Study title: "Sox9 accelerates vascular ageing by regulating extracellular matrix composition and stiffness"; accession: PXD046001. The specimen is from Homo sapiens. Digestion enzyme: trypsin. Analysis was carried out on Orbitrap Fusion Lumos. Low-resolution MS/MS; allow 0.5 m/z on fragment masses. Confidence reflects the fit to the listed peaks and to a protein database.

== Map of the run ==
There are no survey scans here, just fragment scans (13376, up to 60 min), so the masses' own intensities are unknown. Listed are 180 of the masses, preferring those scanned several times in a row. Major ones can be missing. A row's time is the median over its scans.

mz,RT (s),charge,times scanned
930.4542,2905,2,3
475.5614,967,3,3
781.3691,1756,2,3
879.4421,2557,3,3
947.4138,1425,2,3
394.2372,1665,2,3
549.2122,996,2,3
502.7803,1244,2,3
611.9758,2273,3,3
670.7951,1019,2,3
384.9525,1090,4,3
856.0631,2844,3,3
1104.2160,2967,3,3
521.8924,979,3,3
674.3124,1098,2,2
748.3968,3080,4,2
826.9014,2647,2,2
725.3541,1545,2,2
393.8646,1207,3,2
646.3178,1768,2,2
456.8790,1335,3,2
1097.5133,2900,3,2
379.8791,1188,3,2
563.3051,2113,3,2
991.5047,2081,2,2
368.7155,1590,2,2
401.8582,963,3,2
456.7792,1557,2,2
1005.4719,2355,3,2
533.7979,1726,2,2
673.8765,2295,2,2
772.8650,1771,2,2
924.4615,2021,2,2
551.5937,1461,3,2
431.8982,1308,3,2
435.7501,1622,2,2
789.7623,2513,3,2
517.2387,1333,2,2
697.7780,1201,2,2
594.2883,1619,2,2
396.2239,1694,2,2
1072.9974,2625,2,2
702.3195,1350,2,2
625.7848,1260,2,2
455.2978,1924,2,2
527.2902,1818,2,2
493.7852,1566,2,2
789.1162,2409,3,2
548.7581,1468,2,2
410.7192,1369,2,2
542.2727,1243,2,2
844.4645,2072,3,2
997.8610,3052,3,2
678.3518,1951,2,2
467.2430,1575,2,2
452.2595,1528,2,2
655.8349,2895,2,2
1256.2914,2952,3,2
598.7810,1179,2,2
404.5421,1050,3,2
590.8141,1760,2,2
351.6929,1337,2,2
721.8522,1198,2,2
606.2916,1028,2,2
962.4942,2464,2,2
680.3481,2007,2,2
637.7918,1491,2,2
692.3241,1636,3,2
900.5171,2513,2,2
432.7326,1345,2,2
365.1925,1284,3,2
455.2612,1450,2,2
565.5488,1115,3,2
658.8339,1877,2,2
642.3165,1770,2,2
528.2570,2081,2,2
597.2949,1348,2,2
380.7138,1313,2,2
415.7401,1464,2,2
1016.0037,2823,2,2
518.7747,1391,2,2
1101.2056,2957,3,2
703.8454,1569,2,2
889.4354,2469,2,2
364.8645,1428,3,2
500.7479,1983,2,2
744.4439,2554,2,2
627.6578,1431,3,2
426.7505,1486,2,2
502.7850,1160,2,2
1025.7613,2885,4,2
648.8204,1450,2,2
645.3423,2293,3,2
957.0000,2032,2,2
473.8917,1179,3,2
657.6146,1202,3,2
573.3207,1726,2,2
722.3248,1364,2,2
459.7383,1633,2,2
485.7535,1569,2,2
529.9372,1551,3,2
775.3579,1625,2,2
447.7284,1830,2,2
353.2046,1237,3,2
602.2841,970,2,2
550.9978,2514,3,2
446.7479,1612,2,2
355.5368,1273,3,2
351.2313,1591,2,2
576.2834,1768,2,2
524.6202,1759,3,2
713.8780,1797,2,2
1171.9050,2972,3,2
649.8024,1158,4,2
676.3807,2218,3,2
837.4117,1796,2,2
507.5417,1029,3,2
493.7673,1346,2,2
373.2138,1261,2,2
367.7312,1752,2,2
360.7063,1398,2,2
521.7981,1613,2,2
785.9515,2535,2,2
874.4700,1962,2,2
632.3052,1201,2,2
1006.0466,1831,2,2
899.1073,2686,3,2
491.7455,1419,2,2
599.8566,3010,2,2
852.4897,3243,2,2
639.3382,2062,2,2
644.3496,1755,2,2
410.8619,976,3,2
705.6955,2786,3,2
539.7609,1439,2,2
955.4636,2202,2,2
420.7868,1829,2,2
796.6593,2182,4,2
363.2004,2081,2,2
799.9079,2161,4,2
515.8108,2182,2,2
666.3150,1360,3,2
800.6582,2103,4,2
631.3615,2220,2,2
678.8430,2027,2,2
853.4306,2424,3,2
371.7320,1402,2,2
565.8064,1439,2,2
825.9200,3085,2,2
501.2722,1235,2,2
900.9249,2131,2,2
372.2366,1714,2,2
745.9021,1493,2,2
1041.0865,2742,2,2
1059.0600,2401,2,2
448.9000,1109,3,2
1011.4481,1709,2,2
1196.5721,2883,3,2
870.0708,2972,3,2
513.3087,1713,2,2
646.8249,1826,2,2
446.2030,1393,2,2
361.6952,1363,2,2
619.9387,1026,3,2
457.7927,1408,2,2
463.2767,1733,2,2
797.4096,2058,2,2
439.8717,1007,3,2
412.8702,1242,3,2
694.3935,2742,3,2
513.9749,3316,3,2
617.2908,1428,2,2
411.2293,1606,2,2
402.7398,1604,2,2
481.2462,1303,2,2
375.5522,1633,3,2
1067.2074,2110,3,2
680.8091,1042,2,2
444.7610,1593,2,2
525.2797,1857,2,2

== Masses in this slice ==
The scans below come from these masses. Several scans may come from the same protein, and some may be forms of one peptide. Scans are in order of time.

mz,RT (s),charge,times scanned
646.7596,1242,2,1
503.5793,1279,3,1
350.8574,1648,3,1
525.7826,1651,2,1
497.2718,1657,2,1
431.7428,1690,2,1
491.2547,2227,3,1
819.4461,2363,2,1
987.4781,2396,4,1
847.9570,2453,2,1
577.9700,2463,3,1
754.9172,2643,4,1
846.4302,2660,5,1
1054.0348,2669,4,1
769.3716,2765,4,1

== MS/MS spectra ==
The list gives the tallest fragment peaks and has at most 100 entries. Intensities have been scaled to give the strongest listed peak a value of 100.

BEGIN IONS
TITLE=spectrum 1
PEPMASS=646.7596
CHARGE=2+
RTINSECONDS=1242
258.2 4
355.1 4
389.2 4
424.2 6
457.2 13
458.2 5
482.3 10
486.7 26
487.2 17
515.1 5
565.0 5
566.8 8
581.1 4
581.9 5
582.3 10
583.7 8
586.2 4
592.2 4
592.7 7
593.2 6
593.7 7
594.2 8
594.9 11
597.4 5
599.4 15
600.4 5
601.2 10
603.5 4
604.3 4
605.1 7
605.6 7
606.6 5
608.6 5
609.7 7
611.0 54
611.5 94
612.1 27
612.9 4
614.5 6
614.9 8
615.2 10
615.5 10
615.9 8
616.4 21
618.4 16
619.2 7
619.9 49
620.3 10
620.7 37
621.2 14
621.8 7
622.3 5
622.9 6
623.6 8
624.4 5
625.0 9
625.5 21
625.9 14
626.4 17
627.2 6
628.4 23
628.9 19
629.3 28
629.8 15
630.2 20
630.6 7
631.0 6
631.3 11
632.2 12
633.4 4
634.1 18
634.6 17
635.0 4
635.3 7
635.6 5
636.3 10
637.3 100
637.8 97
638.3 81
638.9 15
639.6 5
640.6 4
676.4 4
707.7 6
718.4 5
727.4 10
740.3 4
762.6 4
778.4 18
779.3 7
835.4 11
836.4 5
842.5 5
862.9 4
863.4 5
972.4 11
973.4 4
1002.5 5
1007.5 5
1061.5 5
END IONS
Fragment assignments: none
Possible peptides: no peptide assigned

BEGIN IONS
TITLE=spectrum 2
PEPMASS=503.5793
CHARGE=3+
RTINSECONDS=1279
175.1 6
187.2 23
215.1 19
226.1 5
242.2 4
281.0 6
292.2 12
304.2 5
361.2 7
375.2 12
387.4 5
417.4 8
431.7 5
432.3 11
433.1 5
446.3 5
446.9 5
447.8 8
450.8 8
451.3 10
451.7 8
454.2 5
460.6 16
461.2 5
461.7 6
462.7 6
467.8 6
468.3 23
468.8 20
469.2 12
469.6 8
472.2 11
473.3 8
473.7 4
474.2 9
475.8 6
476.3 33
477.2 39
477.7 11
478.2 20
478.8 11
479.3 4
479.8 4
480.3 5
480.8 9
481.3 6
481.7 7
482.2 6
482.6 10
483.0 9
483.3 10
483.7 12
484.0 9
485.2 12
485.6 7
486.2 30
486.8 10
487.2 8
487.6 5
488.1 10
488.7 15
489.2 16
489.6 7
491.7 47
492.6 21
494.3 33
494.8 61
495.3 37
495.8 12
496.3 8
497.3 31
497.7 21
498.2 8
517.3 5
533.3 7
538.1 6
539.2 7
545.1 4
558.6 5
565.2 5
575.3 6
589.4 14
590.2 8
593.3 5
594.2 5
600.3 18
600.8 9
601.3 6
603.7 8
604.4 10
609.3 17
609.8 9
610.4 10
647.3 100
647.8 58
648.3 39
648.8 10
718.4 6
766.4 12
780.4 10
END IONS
Fragment assignments: 175.1 is y1, 304.2 is y2, 375.2 is y3, 476.3 is y4, 589.4 is y5, 718.4 is y6, 467.8 is y8(2+), 609.3 is y10(2+), 292.2 is b2, 575.3 is b4, 460.6 is b7(2+), 361.2 is a3
Possible peptides:
1) YKPE[Carbamidomethyl]SEELTAER (confidence 20%)
2) YKPESE[Carbamidomethyl]ELTAER (confidence 5%)
3) [Carbamidomethyl]-YKPESEELTAER (confidence 5%)

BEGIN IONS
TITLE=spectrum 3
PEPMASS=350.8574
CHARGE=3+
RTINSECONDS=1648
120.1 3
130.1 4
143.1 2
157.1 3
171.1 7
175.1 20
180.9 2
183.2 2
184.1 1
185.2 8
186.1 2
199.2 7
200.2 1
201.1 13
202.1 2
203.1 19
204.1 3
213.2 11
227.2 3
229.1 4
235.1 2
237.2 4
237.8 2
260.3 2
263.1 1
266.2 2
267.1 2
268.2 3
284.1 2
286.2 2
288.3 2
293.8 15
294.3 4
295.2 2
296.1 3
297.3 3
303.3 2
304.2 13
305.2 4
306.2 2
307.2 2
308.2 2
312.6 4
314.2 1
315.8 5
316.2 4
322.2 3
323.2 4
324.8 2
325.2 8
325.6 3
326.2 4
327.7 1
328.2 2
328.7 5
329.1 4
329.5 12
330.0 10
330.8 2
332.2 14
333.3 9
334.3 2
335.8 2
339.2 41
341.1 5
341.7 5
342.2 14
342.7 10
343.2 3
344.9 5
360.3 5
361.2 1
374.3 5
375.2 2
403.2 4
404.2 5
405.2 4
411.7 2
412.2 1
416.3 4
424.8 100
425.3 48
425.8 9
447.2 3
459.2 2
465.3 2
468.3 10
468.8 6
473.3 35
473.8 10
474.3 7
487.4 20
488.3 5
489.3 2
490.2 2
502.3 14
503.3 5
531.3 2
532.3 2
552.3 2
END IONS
Fragment assignments: 175.1 is y1, 360.3 is y2, 473.3 is y3, 293.8 is y4(2+), 424.8 is y6(2+), 468.3 is y7(2+), 203.1 is b2, 185.2 is b2-18, 332.2 is b3-18, 342.2 is y2-18 or y5-18(2+), 120.1 is Imm-F, 361.2 is y2+i
Possible peptides:
1) DSFDIIK[Carbamidomethyl]R (confidence 75%)

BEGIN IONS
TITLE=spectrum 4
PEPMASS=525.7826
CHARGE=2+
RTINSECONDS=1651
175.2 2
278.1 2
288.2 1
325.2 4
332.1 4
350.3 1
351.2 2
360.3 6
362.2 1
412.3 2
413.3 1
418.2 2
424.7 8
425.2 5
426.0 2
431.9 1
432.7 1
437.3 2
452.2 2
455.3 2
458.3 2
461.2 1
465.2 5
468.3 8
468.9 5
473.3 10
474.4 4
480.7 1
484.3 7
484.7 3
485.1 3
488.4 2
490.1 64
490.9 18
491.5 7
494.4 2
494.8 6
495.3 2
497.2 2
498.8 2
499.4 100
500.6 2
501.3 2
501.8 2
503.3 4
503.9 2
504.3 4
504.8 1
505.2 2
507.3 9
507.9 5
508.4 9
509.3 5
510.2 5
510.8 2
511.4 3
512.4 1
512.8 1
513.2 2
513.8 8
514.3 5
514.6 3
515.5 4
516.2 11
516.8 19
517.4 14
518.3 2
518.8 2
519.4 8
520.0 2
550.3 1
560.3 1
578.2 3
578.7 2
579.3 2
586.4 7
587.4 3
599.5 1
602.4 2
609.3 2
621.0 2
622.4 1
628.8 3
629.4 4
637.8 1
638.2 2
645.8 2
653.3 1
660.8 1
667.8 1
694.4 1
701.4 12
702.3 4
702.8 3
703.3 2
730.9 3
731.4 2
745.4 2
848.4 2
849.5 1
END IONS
Fragment assignments: 360.3 is y2, 473.3 is y3, 586.4 is y4, 701.4 is y5, 424.7 is y6(2+), 468.3 is y7(2+), 465.2 is b4, 578.2 is b5, 332.1 is b3-18, 516.8 is prec-18(2+), 474.4 is y3+i, 587.4 is y4+i, 702.3 is y5+i
Possible peptides:
1) DSFDIIK[Carbamidomethyl]R (confidence 75%)

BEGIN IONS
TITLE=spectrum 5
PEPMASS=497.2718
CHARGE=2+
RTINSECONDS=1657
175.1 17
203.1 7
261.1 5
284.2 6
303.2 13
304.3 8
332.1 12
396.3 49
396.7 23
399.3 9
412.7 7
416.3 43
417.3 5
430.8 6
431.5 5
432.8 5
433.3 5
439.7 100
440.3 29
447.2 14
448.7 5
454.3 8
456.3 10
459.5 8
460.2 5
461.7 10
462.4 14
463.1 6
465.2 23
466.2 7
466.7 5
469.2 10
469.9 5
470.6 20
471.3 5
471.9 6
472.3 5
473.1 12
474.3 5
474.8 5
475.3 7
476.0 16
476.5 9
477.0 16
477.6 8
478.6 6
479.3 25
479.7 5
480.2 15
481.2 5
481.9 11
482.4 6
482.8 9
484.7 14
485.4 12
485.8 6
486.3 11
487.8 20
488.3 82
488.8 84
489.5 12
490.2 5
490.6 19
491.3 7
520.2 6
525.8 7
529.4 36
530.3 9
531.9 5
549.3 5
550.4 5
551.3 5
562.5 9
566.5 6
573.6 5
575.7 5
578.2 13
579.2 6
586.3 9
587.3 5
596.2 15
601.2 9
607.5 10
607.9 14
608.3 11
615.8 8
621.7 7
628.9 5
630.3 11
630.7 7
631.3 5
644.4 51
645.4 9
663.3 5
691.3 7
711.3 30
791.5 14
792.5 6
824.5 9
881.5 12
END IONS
Fragment assignments: 303.2 is y2, 416.3 is y3, 529.4 is y4, 644.4 is y5, 791.5 is y6, 396.3 is y6(2+), 439.7 is y7(2+), 203.1 is b2, 465.2 is b4, 578.2 is b5, 691.3 is b6, 399.3 is y3-17, 332.1 is b3-18, 447.2 is b4-18, 663.3 is a6, 175.1 is a2 or y1, 488.3 is prec-18(2+), 417.3 is y3+i, 466.2 is b4+i, 530.3 is y4+i, 579.2 is b5+i, 645.4 is y5+i, 792.5 is y6+i
Possible peptides:
1) DSFDIIKR (confidence 99%)

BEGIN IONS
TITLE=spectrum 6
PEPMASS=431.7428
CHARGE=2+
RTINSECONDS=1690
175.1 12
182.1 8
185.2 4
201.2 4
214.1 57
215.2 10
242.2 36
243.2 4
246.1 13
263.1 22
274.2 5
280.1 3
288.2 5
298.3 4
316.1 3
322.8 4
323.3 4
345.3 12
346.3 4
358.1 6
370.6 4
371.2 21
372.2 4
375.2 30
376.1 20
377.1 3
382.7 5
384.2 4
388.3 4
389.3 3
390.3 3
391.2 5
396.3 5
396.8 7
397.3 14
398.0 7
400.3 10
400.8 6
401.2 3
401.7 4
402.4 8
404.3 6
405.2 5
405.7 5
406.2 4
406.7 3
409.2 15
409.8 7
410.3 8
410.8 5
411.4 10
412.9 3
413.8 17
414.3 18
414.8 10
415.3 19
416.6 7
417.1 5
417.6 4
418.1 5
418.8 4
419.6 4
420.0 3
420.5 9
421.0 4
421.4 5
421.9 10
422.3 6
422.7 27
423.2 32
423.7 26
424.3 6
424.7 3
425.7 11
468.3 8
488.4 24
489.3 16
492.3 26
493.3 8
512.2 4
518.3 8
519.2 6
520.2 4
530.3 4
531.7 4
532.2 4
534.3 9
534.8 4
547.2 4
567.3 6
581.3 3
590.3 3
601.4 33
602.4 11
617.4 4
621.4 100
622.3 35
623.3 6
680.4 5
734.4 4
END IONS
Fragment assignments: 175.1 is y1, 246.1 is y2, 345.3 is y3, 492.3 is y4, 621.4 is y5, 734.4 is y6, 242.2 is b2, 371.2 is b3, 518.3 is b4, 617.4 is b5, 214.1 is a2, 423.2 is prec-18(2+), 372.2 is b3+i, 493.3 is y4+i, 622.3 is y5+i
Possible peptides:
1) [Carbamidomethyl]-ALEFVAR (confidence 65%)

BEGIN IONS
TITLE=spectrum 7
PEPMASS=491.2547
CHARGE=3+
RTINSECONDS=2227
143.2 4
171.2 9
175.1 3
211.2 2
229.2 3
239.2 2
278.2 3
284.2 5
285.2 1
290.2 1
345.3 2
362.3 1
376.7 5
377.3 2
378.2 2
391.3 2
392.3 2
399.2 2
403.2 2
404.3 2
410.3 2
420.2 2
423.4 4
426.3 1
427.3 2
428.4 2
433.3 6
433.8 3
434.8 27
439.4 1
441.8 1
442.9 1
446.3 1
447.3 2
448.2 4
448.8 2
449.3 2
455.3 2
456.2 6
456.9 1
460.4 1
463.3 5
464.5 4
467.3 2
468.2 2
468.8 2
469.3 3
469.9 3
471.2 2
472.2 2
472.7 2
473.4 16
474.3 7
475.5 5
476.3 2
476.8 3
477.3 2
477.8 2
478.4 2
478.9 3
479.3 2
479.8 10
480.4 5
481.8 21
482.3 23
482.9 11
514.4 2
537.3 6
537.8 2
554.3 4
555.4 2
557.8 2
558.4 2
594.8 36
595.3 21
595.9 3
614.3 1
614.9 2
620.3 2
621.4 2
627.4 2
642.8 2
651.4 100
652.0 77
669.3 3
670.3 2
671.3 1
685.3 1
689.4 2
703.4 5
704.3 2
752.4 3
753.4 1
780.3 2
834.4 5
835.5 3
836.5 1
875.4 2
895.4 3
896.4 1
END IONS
Fragment assignments: 175.1 is y1, 479.8 is y7(2+), 537.3 is y8(2+), 594.8 is y9(2+), 651.4 is y10(2+), 434.8 is y10(3+), 171.2 is b2, 284.2 is b3, 399.2 is b4, 514.4 is b5, 392.3 is b7(2+), 143.2 is a2
Possible peptides:
1) GLLDDLRND[Carbamidomethyl]LDR (confidence 65%)
2) GLLDDLRNDLD[Carbamidomethyl]R (confidence 10%)

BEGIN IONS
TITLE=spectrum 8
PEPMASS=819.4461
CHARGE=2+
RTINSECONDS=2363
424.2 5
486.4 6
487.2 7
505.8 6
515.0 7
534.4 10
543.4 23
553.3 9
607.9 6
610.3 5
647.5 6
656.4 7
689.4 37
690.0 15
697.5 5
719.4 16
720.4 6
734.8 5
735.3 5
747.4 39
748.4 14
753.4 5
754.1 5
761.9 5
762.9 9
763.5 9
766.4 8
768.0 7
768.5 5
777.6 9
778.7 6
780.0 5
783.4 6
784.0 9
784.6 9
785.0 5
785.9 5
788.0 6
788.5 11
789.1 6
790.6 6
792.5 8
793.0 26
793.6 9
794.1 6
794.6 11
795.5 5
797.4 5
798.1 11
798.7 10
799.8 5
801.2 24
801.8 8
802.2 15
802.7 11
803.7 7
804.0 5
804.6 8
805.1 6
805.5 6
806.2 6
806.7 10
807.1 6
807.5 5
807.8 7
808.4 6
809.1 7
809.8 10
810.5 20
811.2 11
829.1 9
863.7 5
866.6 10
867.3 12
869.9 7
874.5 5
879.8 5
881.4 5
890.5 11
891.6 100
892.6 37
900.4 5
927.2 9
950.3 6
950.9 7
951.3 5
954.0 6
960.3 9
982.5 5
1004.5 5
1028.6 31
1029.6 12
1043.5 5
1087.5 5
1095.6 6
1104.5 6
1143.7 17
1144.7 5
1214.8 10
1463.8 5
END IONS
Fragment assignments: 534.4 is y4, 647.5 is y5, 794.6 is y6, 891.6 is y7, 1028.6 is y8, 1143.7 is y9, 1214.8 is y10, 607.9 is y10(2+), 689.4 is y11(2+), 762.9 is y12(2+), 424.2 is b3, 610.3 is b5, 747.4 is b6, 1104.5 is b9, 1463.8 is b12, 777.6 is y6-17, 719.4 is a6, 810.5 is prec-18(2+), 748.4 is b6+i, 778.7 is y6-17+i, 795.5 is y6+i, 892.6 is y7+i, 1029.6 is y8+i, 1144.7 is y9+i
Possible peptides:
1) LFYADHPFIFLVR (confidence 99%)

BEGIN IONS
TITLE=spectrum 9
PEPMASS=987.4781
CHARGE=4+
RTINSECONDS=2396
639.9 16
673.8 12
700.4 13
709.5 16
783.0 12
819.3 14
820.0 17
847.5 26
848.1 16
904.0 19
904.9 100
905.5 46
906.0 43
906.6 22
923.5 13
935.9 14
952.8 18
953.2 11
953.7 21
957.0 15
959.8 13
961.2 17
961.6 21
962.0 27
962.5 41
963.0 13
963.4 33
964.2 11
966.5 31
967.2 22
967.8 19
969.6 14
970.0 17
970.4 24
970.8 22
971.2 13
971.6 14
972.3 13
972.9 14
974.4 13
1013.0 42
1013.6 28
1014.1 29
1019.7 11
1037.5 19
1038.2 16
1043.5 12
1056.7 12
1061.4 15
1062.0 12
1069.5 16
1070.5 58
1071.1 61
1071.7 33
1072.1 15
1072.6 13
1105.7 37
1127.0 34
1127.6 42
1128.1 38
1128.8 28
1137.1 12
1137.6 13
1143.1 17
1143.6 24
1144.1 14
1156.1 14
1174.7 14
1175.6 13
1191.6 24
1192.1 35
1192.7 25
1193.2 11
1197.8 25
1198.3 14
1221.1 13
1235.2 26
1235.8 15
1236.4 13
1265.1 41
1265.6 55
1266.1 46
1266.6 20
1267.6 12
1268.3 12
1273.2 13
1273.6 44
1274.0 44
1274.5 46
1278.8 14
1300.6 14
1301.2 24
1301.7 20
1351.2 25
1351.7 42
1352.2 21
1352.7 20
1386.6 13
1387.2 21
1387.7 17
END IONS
Fragment assignments: 1278.8 is y10, 962.5 is y16(2+), 1013.0 is y17(2+), 1070.5 is y18(2+), 1127.0 is y19(2+), 1265.1 is y21(2+), 1300.6 is y22(2+), 1351.2 is y23(2+), 1386.6 is y24(2+), 1273.6 is y33(3+), 1037.5 is b9, 1174.7 is b10, 961.6 is b17(2+), 1069.5 is b19(2+), 1175.6 is b10+i
Possible peptides:
1) KDLYLASVFHATAFELDTDGNPFDQDIYGREELR picked at isotope +1 (confidence 90%)

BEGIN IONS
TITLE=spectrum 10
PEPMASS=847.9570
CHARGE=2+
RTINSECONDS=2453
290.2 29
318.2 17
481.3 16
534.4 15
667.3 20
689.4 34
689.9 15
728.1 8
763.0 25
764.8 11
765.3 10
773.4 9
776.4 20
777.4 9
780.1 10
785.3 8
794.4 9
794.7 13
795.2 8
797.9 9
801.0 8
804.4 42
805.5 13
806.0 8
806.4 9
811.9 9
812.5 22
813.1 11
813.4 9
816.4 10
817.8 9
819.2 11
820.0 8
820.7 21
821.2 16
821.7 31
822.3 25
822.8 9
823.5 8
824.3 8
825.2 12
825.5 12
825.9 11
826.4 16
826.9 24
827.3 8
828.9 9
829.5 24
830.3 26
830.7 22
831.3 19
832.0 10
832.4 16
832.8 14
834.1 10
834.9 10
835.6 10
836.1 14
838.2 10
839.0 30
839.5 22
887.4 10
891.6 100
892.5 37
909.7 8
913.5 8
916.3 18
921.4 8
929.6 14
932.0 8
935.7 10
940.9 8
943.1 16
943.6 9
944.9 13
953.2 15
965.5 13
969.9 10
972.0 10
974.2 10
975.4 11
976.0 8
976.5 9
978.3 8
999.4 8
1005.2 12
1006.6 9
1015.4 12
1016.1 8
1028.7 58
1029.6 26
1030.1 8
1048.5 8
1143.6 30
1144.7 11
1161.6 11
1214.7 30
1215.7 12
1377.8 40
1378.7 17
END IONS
Relative to scan 8, this peptide measures about 57.02 Da heavier. Recurring here: scan 8's y4, y6, y7, y8, y9, y10, y11(2+) and y12(2+). Shifted by that mass: scan 8's b3 to 481.3, b5 to 667.3, b6 to 804.4, b9 to 1161.6.
Fragment assignments: 534.4 is y4, 794.4 is y6, 891.6 is y7, 1028.7 is y8, 1143.6 is y9, 1214.7 is y10, 1377.8 is y11, 689.4 is y11(2+), 763.0 is y12(2+), 318.2 is b2, 481.3 is b3, 667.3 is b5, 804.4 is b6, 1048.5 is b8, 1161.6 is b9, 290.2 is a2, 839.0 is prec-18(2+), 805.5 is b6+i, 892.5 is y7+i, 1029.6 is y8+i, 1144.7 is y9+i, 1215.7 is y10+i, 1378.7 is y11+i
Possible peptides:
1) [Carbamidomethyl]-LFYADHPFIFLVR (confidence 85%)

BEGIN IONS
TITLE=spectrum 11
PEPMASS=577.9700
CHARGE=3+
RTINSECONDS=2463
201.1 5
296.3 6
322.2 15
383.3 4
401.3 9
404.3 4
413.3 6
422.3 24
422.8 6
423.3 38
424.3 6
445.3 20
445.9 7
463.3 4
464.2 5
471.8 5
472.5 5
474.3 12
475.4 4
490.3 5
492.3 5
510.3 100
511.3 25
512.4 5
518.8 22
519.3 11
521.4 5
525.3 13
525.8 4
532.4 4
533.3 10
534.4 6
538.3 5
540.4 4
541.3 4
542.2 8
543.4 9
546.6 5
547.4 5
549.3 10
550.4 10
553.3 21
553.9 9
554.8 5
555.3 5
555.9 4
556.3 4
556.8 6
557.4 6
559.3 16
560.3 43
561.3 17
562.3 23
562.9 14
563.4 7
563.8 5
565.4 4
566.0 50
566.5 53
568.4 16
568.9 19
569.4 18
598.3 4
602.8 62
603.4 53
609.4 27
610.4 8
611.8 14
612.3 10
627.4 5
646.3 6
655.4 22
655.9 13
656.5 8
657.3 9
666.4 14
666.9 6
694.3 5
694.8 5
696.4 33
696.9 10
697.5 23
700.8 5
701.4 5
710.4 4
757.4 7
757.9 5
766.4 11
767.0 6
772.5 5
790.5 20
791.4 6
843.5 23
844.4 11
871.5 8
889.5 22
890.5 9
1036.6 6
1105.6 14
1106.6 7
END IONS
Fragment assignments: 322.2 is y2, 423.3 is y3, 510.3 is y4, 609.4 is y5, 696.4 is y6, 843.5 is y7, 422.3 is y7(2+), 471.8 is y8(2+), 1105.6 is y9, 666.4 is y11(2+), 766.4 is y13(2+), 201.1 is b2, 401.3 is b4, 627.4 is b6, 790.5 is b7, 889.5 is b8, 445.3 is b8(2+), 1036.6 is b9, 518.8 is b9(2+), 562.3 is b10(2+), 611.8 is b11(2+), 655.4 is b12(2+), 492.3 is y4-18, 296.3 is b3-18, 383.3 is b4-18, 772.5 is b7-18, 871.5 is b8-18, 602.8 is b11-18(2+), 696.9 is b13-18(2+), 553.3 is y9(2+) or b10-18(2+), 424.3 is y3+i, 511.3 is y4+i, 610.4 is y5+i, 791.4 is b7+i, 844.4 is y7+i, 890.5 is b8+i, 1106.6 is y9+i
Possible peptides:
1) ISLSPEYVFSVSTFR (confidence 99%)

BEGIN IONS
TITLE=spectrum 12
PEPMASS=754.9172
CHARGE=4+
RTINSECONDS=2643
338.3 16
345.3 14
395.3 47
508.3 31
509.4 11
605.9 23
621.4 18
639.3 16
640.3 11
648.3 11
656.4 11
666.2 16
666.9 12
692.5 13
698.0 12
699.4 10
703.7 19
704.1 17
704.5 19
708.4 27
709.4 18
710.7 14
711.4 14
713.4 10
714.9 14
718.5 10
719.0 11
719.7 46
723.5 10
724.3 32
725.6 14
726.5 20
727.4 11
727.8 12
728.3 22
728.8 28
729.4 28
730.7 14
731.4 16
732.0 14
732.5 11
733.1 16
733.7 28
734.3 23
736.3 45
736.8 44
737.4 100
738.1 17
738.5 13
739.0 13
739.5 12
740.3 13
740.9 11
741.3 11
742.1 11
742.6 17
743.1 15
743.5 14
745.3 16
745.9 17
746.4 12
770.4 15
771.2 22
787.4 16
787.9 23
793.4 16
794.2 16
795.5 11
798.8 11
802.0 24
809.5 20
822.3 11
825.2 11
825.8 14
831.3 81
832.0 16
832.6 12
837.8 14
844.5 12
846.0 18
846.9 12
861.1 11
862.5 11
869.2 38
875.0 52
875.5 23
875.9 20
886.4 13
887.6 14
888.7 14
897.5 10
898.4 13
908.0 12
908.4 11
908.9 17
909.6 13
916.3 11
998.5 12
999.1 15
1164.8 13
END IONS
Fragment assignments: 338.3 is y2, 395.3 is y3, 508.3 is y4, 621.4 is y5, 708.4 is y6, 809.5 is y7, 724.3 is b14(2+), 831.3 is b16(2+), 736.8 is b21(3+), 875.0 is b25(3+) or y16-18(2+), 509.4 is y4+i
Possible peptides:
1) VIHSELQGGNKSPVTLTAYIVTSLLGYR (confidence 99%)

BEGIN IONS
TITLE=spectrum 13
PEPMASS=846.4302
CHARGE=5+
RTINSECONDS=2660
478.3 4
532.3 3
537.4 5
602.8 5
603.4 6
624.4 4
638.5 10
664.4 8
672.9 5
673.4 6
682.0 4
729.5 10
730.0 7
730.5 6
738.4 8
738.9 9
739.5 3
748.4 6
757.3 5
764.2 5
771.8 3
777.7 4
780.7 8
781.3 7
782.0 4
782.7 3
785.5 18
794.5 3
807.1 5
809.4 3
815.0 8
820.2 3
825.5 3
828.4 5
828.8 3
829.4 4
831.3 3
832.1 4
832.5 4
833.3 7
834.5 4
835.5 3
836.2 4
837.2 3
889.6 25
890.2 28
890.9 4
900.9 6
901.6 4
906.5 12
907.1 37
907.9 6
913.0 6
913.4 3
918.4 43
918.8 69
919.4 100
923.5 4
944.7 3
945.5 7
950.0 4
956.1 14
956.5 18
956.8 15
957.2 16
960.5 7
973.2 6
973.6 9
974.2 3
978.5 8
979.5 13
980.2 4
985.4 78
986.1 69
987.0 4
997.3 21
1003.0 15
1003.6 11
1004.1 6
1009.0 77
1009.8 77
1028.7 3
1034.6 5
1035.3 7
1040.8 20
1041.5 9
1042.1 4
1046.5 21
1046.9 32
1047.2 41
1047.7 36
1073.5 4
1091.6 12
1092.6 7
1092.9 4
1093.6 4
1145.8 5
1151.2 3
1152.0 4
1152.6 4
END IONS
Fragment assignments: 889.6 is y22(3+), 918.8 is y23(3+), 956.5 is y24(3+), 985.4 is y25(3+), 1009.0 is y26(3+), 1046.9 is y27(3+), 478.3 is b4, 664.4 is b5, 978.5 is b9, 1091.6 is b10, 638.5 is b12(2+), 1092.6 is b10+i
Possible peptides:
1) KYSVWIGGSILASLSTFQQM[Oxidation]WISKQEYDEAGPSIVHR (confidence 90%)

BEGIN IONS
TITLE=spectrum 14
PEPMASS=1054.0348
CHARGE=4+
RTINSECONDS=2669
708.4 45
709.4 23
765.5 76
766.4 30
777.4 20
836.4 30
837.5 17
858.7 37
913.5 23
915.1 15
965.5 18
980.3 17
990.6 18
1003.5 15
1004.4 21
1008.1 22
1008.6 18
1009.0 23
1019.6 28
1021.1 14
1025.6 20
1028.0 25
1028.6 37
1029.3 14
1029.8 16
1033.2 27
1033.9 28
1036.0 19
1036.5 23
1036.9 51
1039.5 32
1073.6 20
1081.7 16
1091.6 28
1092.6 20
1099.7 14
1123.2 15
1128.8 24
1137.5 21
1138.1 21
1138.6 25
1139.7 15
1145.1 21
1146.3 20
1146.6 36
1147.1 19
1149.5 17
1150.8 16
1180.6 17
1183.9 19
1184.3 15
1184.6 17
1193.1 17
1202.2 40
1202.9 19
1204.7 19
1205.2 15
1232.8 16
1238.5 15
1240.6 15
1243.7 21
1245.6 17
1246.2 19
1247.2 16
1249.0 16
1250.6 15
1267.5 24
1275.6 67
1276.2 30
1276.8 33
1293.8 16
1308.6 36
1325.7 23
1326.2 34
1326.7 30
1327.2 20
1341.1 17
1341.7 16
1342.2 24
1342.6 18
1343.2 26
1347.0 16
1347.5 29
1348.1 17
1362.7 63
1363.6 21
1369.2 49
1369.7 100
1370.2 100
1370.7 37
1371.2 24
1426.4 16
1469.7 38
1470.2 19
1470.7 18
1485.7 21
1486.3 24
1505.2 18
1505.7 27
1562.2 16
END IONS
Fragment assignments: 708.4 is y6, 765.5 is y7, 836.4 is y8, 965.5 is y9, 1243.7 is y11, 1137.5 is y19(2+), 1202.2 is y20(2+), 1326.2 is y22(2+), 1369.7 is y23(2+), 1426.4 is y24(2+), 1469.7 is y25(2+), 1505.2 is y26(2+), 777.4 is b6, 1091.6 is b10, 1204.7 is b11, 1485.7 is b26(2+), 1073.6 is y18(2+) or b10-18, 1193.1 is b21(2+) or y20-18(2+), 1275.6 is y21(2+) or b12, 1362.7 is b13 or y36(3+), 709.4 is y6+i, 766.4 is y7+i, 837.5 is y8+i, 1092.6 is b10+i
Possible peptides:
1) KYSVWIGGSILASLSTFQ[Deamidated]QMWISKQEYDEAGPSIVHR (confidence 30%)
2) KYSVWIGGSILASLSTFQQ[Deamidated]MWISKQEYDEAGPSIVHR (confidence 30%)
3) KYSVWIGGSILASLSTFQQMWISKQEYDEAGPSIVHR picked at isotope +1 (confidence 20%)
4) KYSVWIGGSILASLSTFQQMWISKQ[Deamidated]EYDEAGPSIVHR (confidence 15%)

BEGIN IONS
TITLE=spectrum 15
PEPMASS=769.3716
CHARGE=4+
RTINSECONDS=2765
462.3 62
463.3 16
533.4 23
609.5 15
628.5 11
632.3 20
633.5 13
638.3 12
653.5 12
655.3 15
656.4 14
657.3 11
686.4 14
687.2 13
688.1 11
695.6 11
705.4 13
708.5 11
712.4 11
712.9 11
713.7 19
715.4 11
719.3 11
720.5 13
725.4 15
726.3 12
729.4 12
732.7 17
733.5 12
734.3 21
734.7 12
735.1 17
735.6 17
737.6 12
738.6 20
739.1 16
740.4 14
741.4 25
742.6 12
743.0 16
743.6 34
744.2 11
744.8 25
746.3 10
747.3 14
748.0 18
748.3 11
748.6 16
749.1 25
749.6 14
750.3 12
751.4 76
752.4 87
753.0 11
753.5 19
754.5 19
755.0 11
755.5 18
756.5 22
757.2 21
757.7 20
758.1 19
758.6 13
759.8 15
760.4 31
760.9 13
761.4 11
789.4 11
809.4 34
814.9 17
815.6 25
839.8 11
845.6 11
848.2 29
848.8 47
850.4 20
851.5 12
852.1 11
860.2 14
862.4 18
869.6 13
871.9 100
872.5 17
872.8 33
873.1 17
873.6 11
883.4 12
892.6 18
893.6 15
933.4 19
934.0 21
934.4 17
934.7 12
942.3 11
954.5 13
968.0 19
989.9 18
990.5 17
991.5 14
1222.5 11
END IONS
Fragment assignments: 462.3 is y3, 533.4 is y4, 632.3 is y5, 761.4 is y6, 862.4 is y7, 933.4 is y8, 751.4 is b7, 609.5 is b11(2+), 789.4 is b14(2+), 954.5 is b17(2+), 871.9 is b24(3+), 463.3 is y3+i
Possible peptides:
1) SRDHAIAATFFSC[Carbamidomethyl]IAC[Carbamidomethyl]VAYATEVAWTR (confidence 99%)

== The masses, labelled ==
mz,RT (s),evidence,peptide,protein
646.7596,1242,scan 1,no label,-
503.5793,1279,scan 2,YKPE[Carbamidomethyl]SEELTAER (only a guess),"P4HB, if the peptide is right"
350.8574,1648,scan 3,DSFDIIK[Carbamidomethyl]R (uncertain),"FBLN1, if the peptide is right"
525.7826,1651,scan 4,DSFDIIK[Carbamidomethyl]R (uncertain),"FBLN1, if the peptide is right"
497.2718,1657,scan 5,DSFDIIKR,FBLN1
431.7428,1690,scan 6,[Carbamidomethyl]-ALEFVAR (uncertain),"COL6A3, if the peptide is right"
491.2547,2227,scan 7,GLLDDLRND[Carbamidomethyl]LDR (uncertain),"CKAP4, if the peptide is right"
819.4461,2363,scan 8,LFYADHPFIFLVR,SERPINH1
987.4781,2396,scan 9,KDLYLASVFHATAFELDTDGNPFDQDIYGREELR picked at isotope +1,SERPINH1
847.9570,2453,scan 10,[Carbamidomethyl]-LFYADHPFIFLVR,SERPINH1
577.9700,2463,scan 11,ISLSPEYVFSVSTFR,COL6A3
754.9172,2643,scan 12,VIHSELQGGNKSPVTLTAYIVTSLLGYR,CD109
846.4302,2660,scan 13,KYSVWIGGSILASLSTFQQM[Oxidation]WISKQEYDEAGPSIVHR,ACTA2 (or a close relative)
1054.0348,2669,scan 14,KYSVWIGGSILASLSTFQ[Deamidated]QMWISKQEYDEAGPSIVHR (modification uncertain),ACTA2 (or a close relative)
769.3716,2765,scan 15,SRDHAIAATFFSC[Carbamidomethyl]IAC[Carbamidomethyl]VAYATEVAWTR,MYADM

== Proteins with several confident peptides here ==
- Scans 8, 9 and 10: 2 peptides of Serpin H1 (SERPINH1, P50454). These scans cover residues 344-377 and 381-393 of its 418 residues.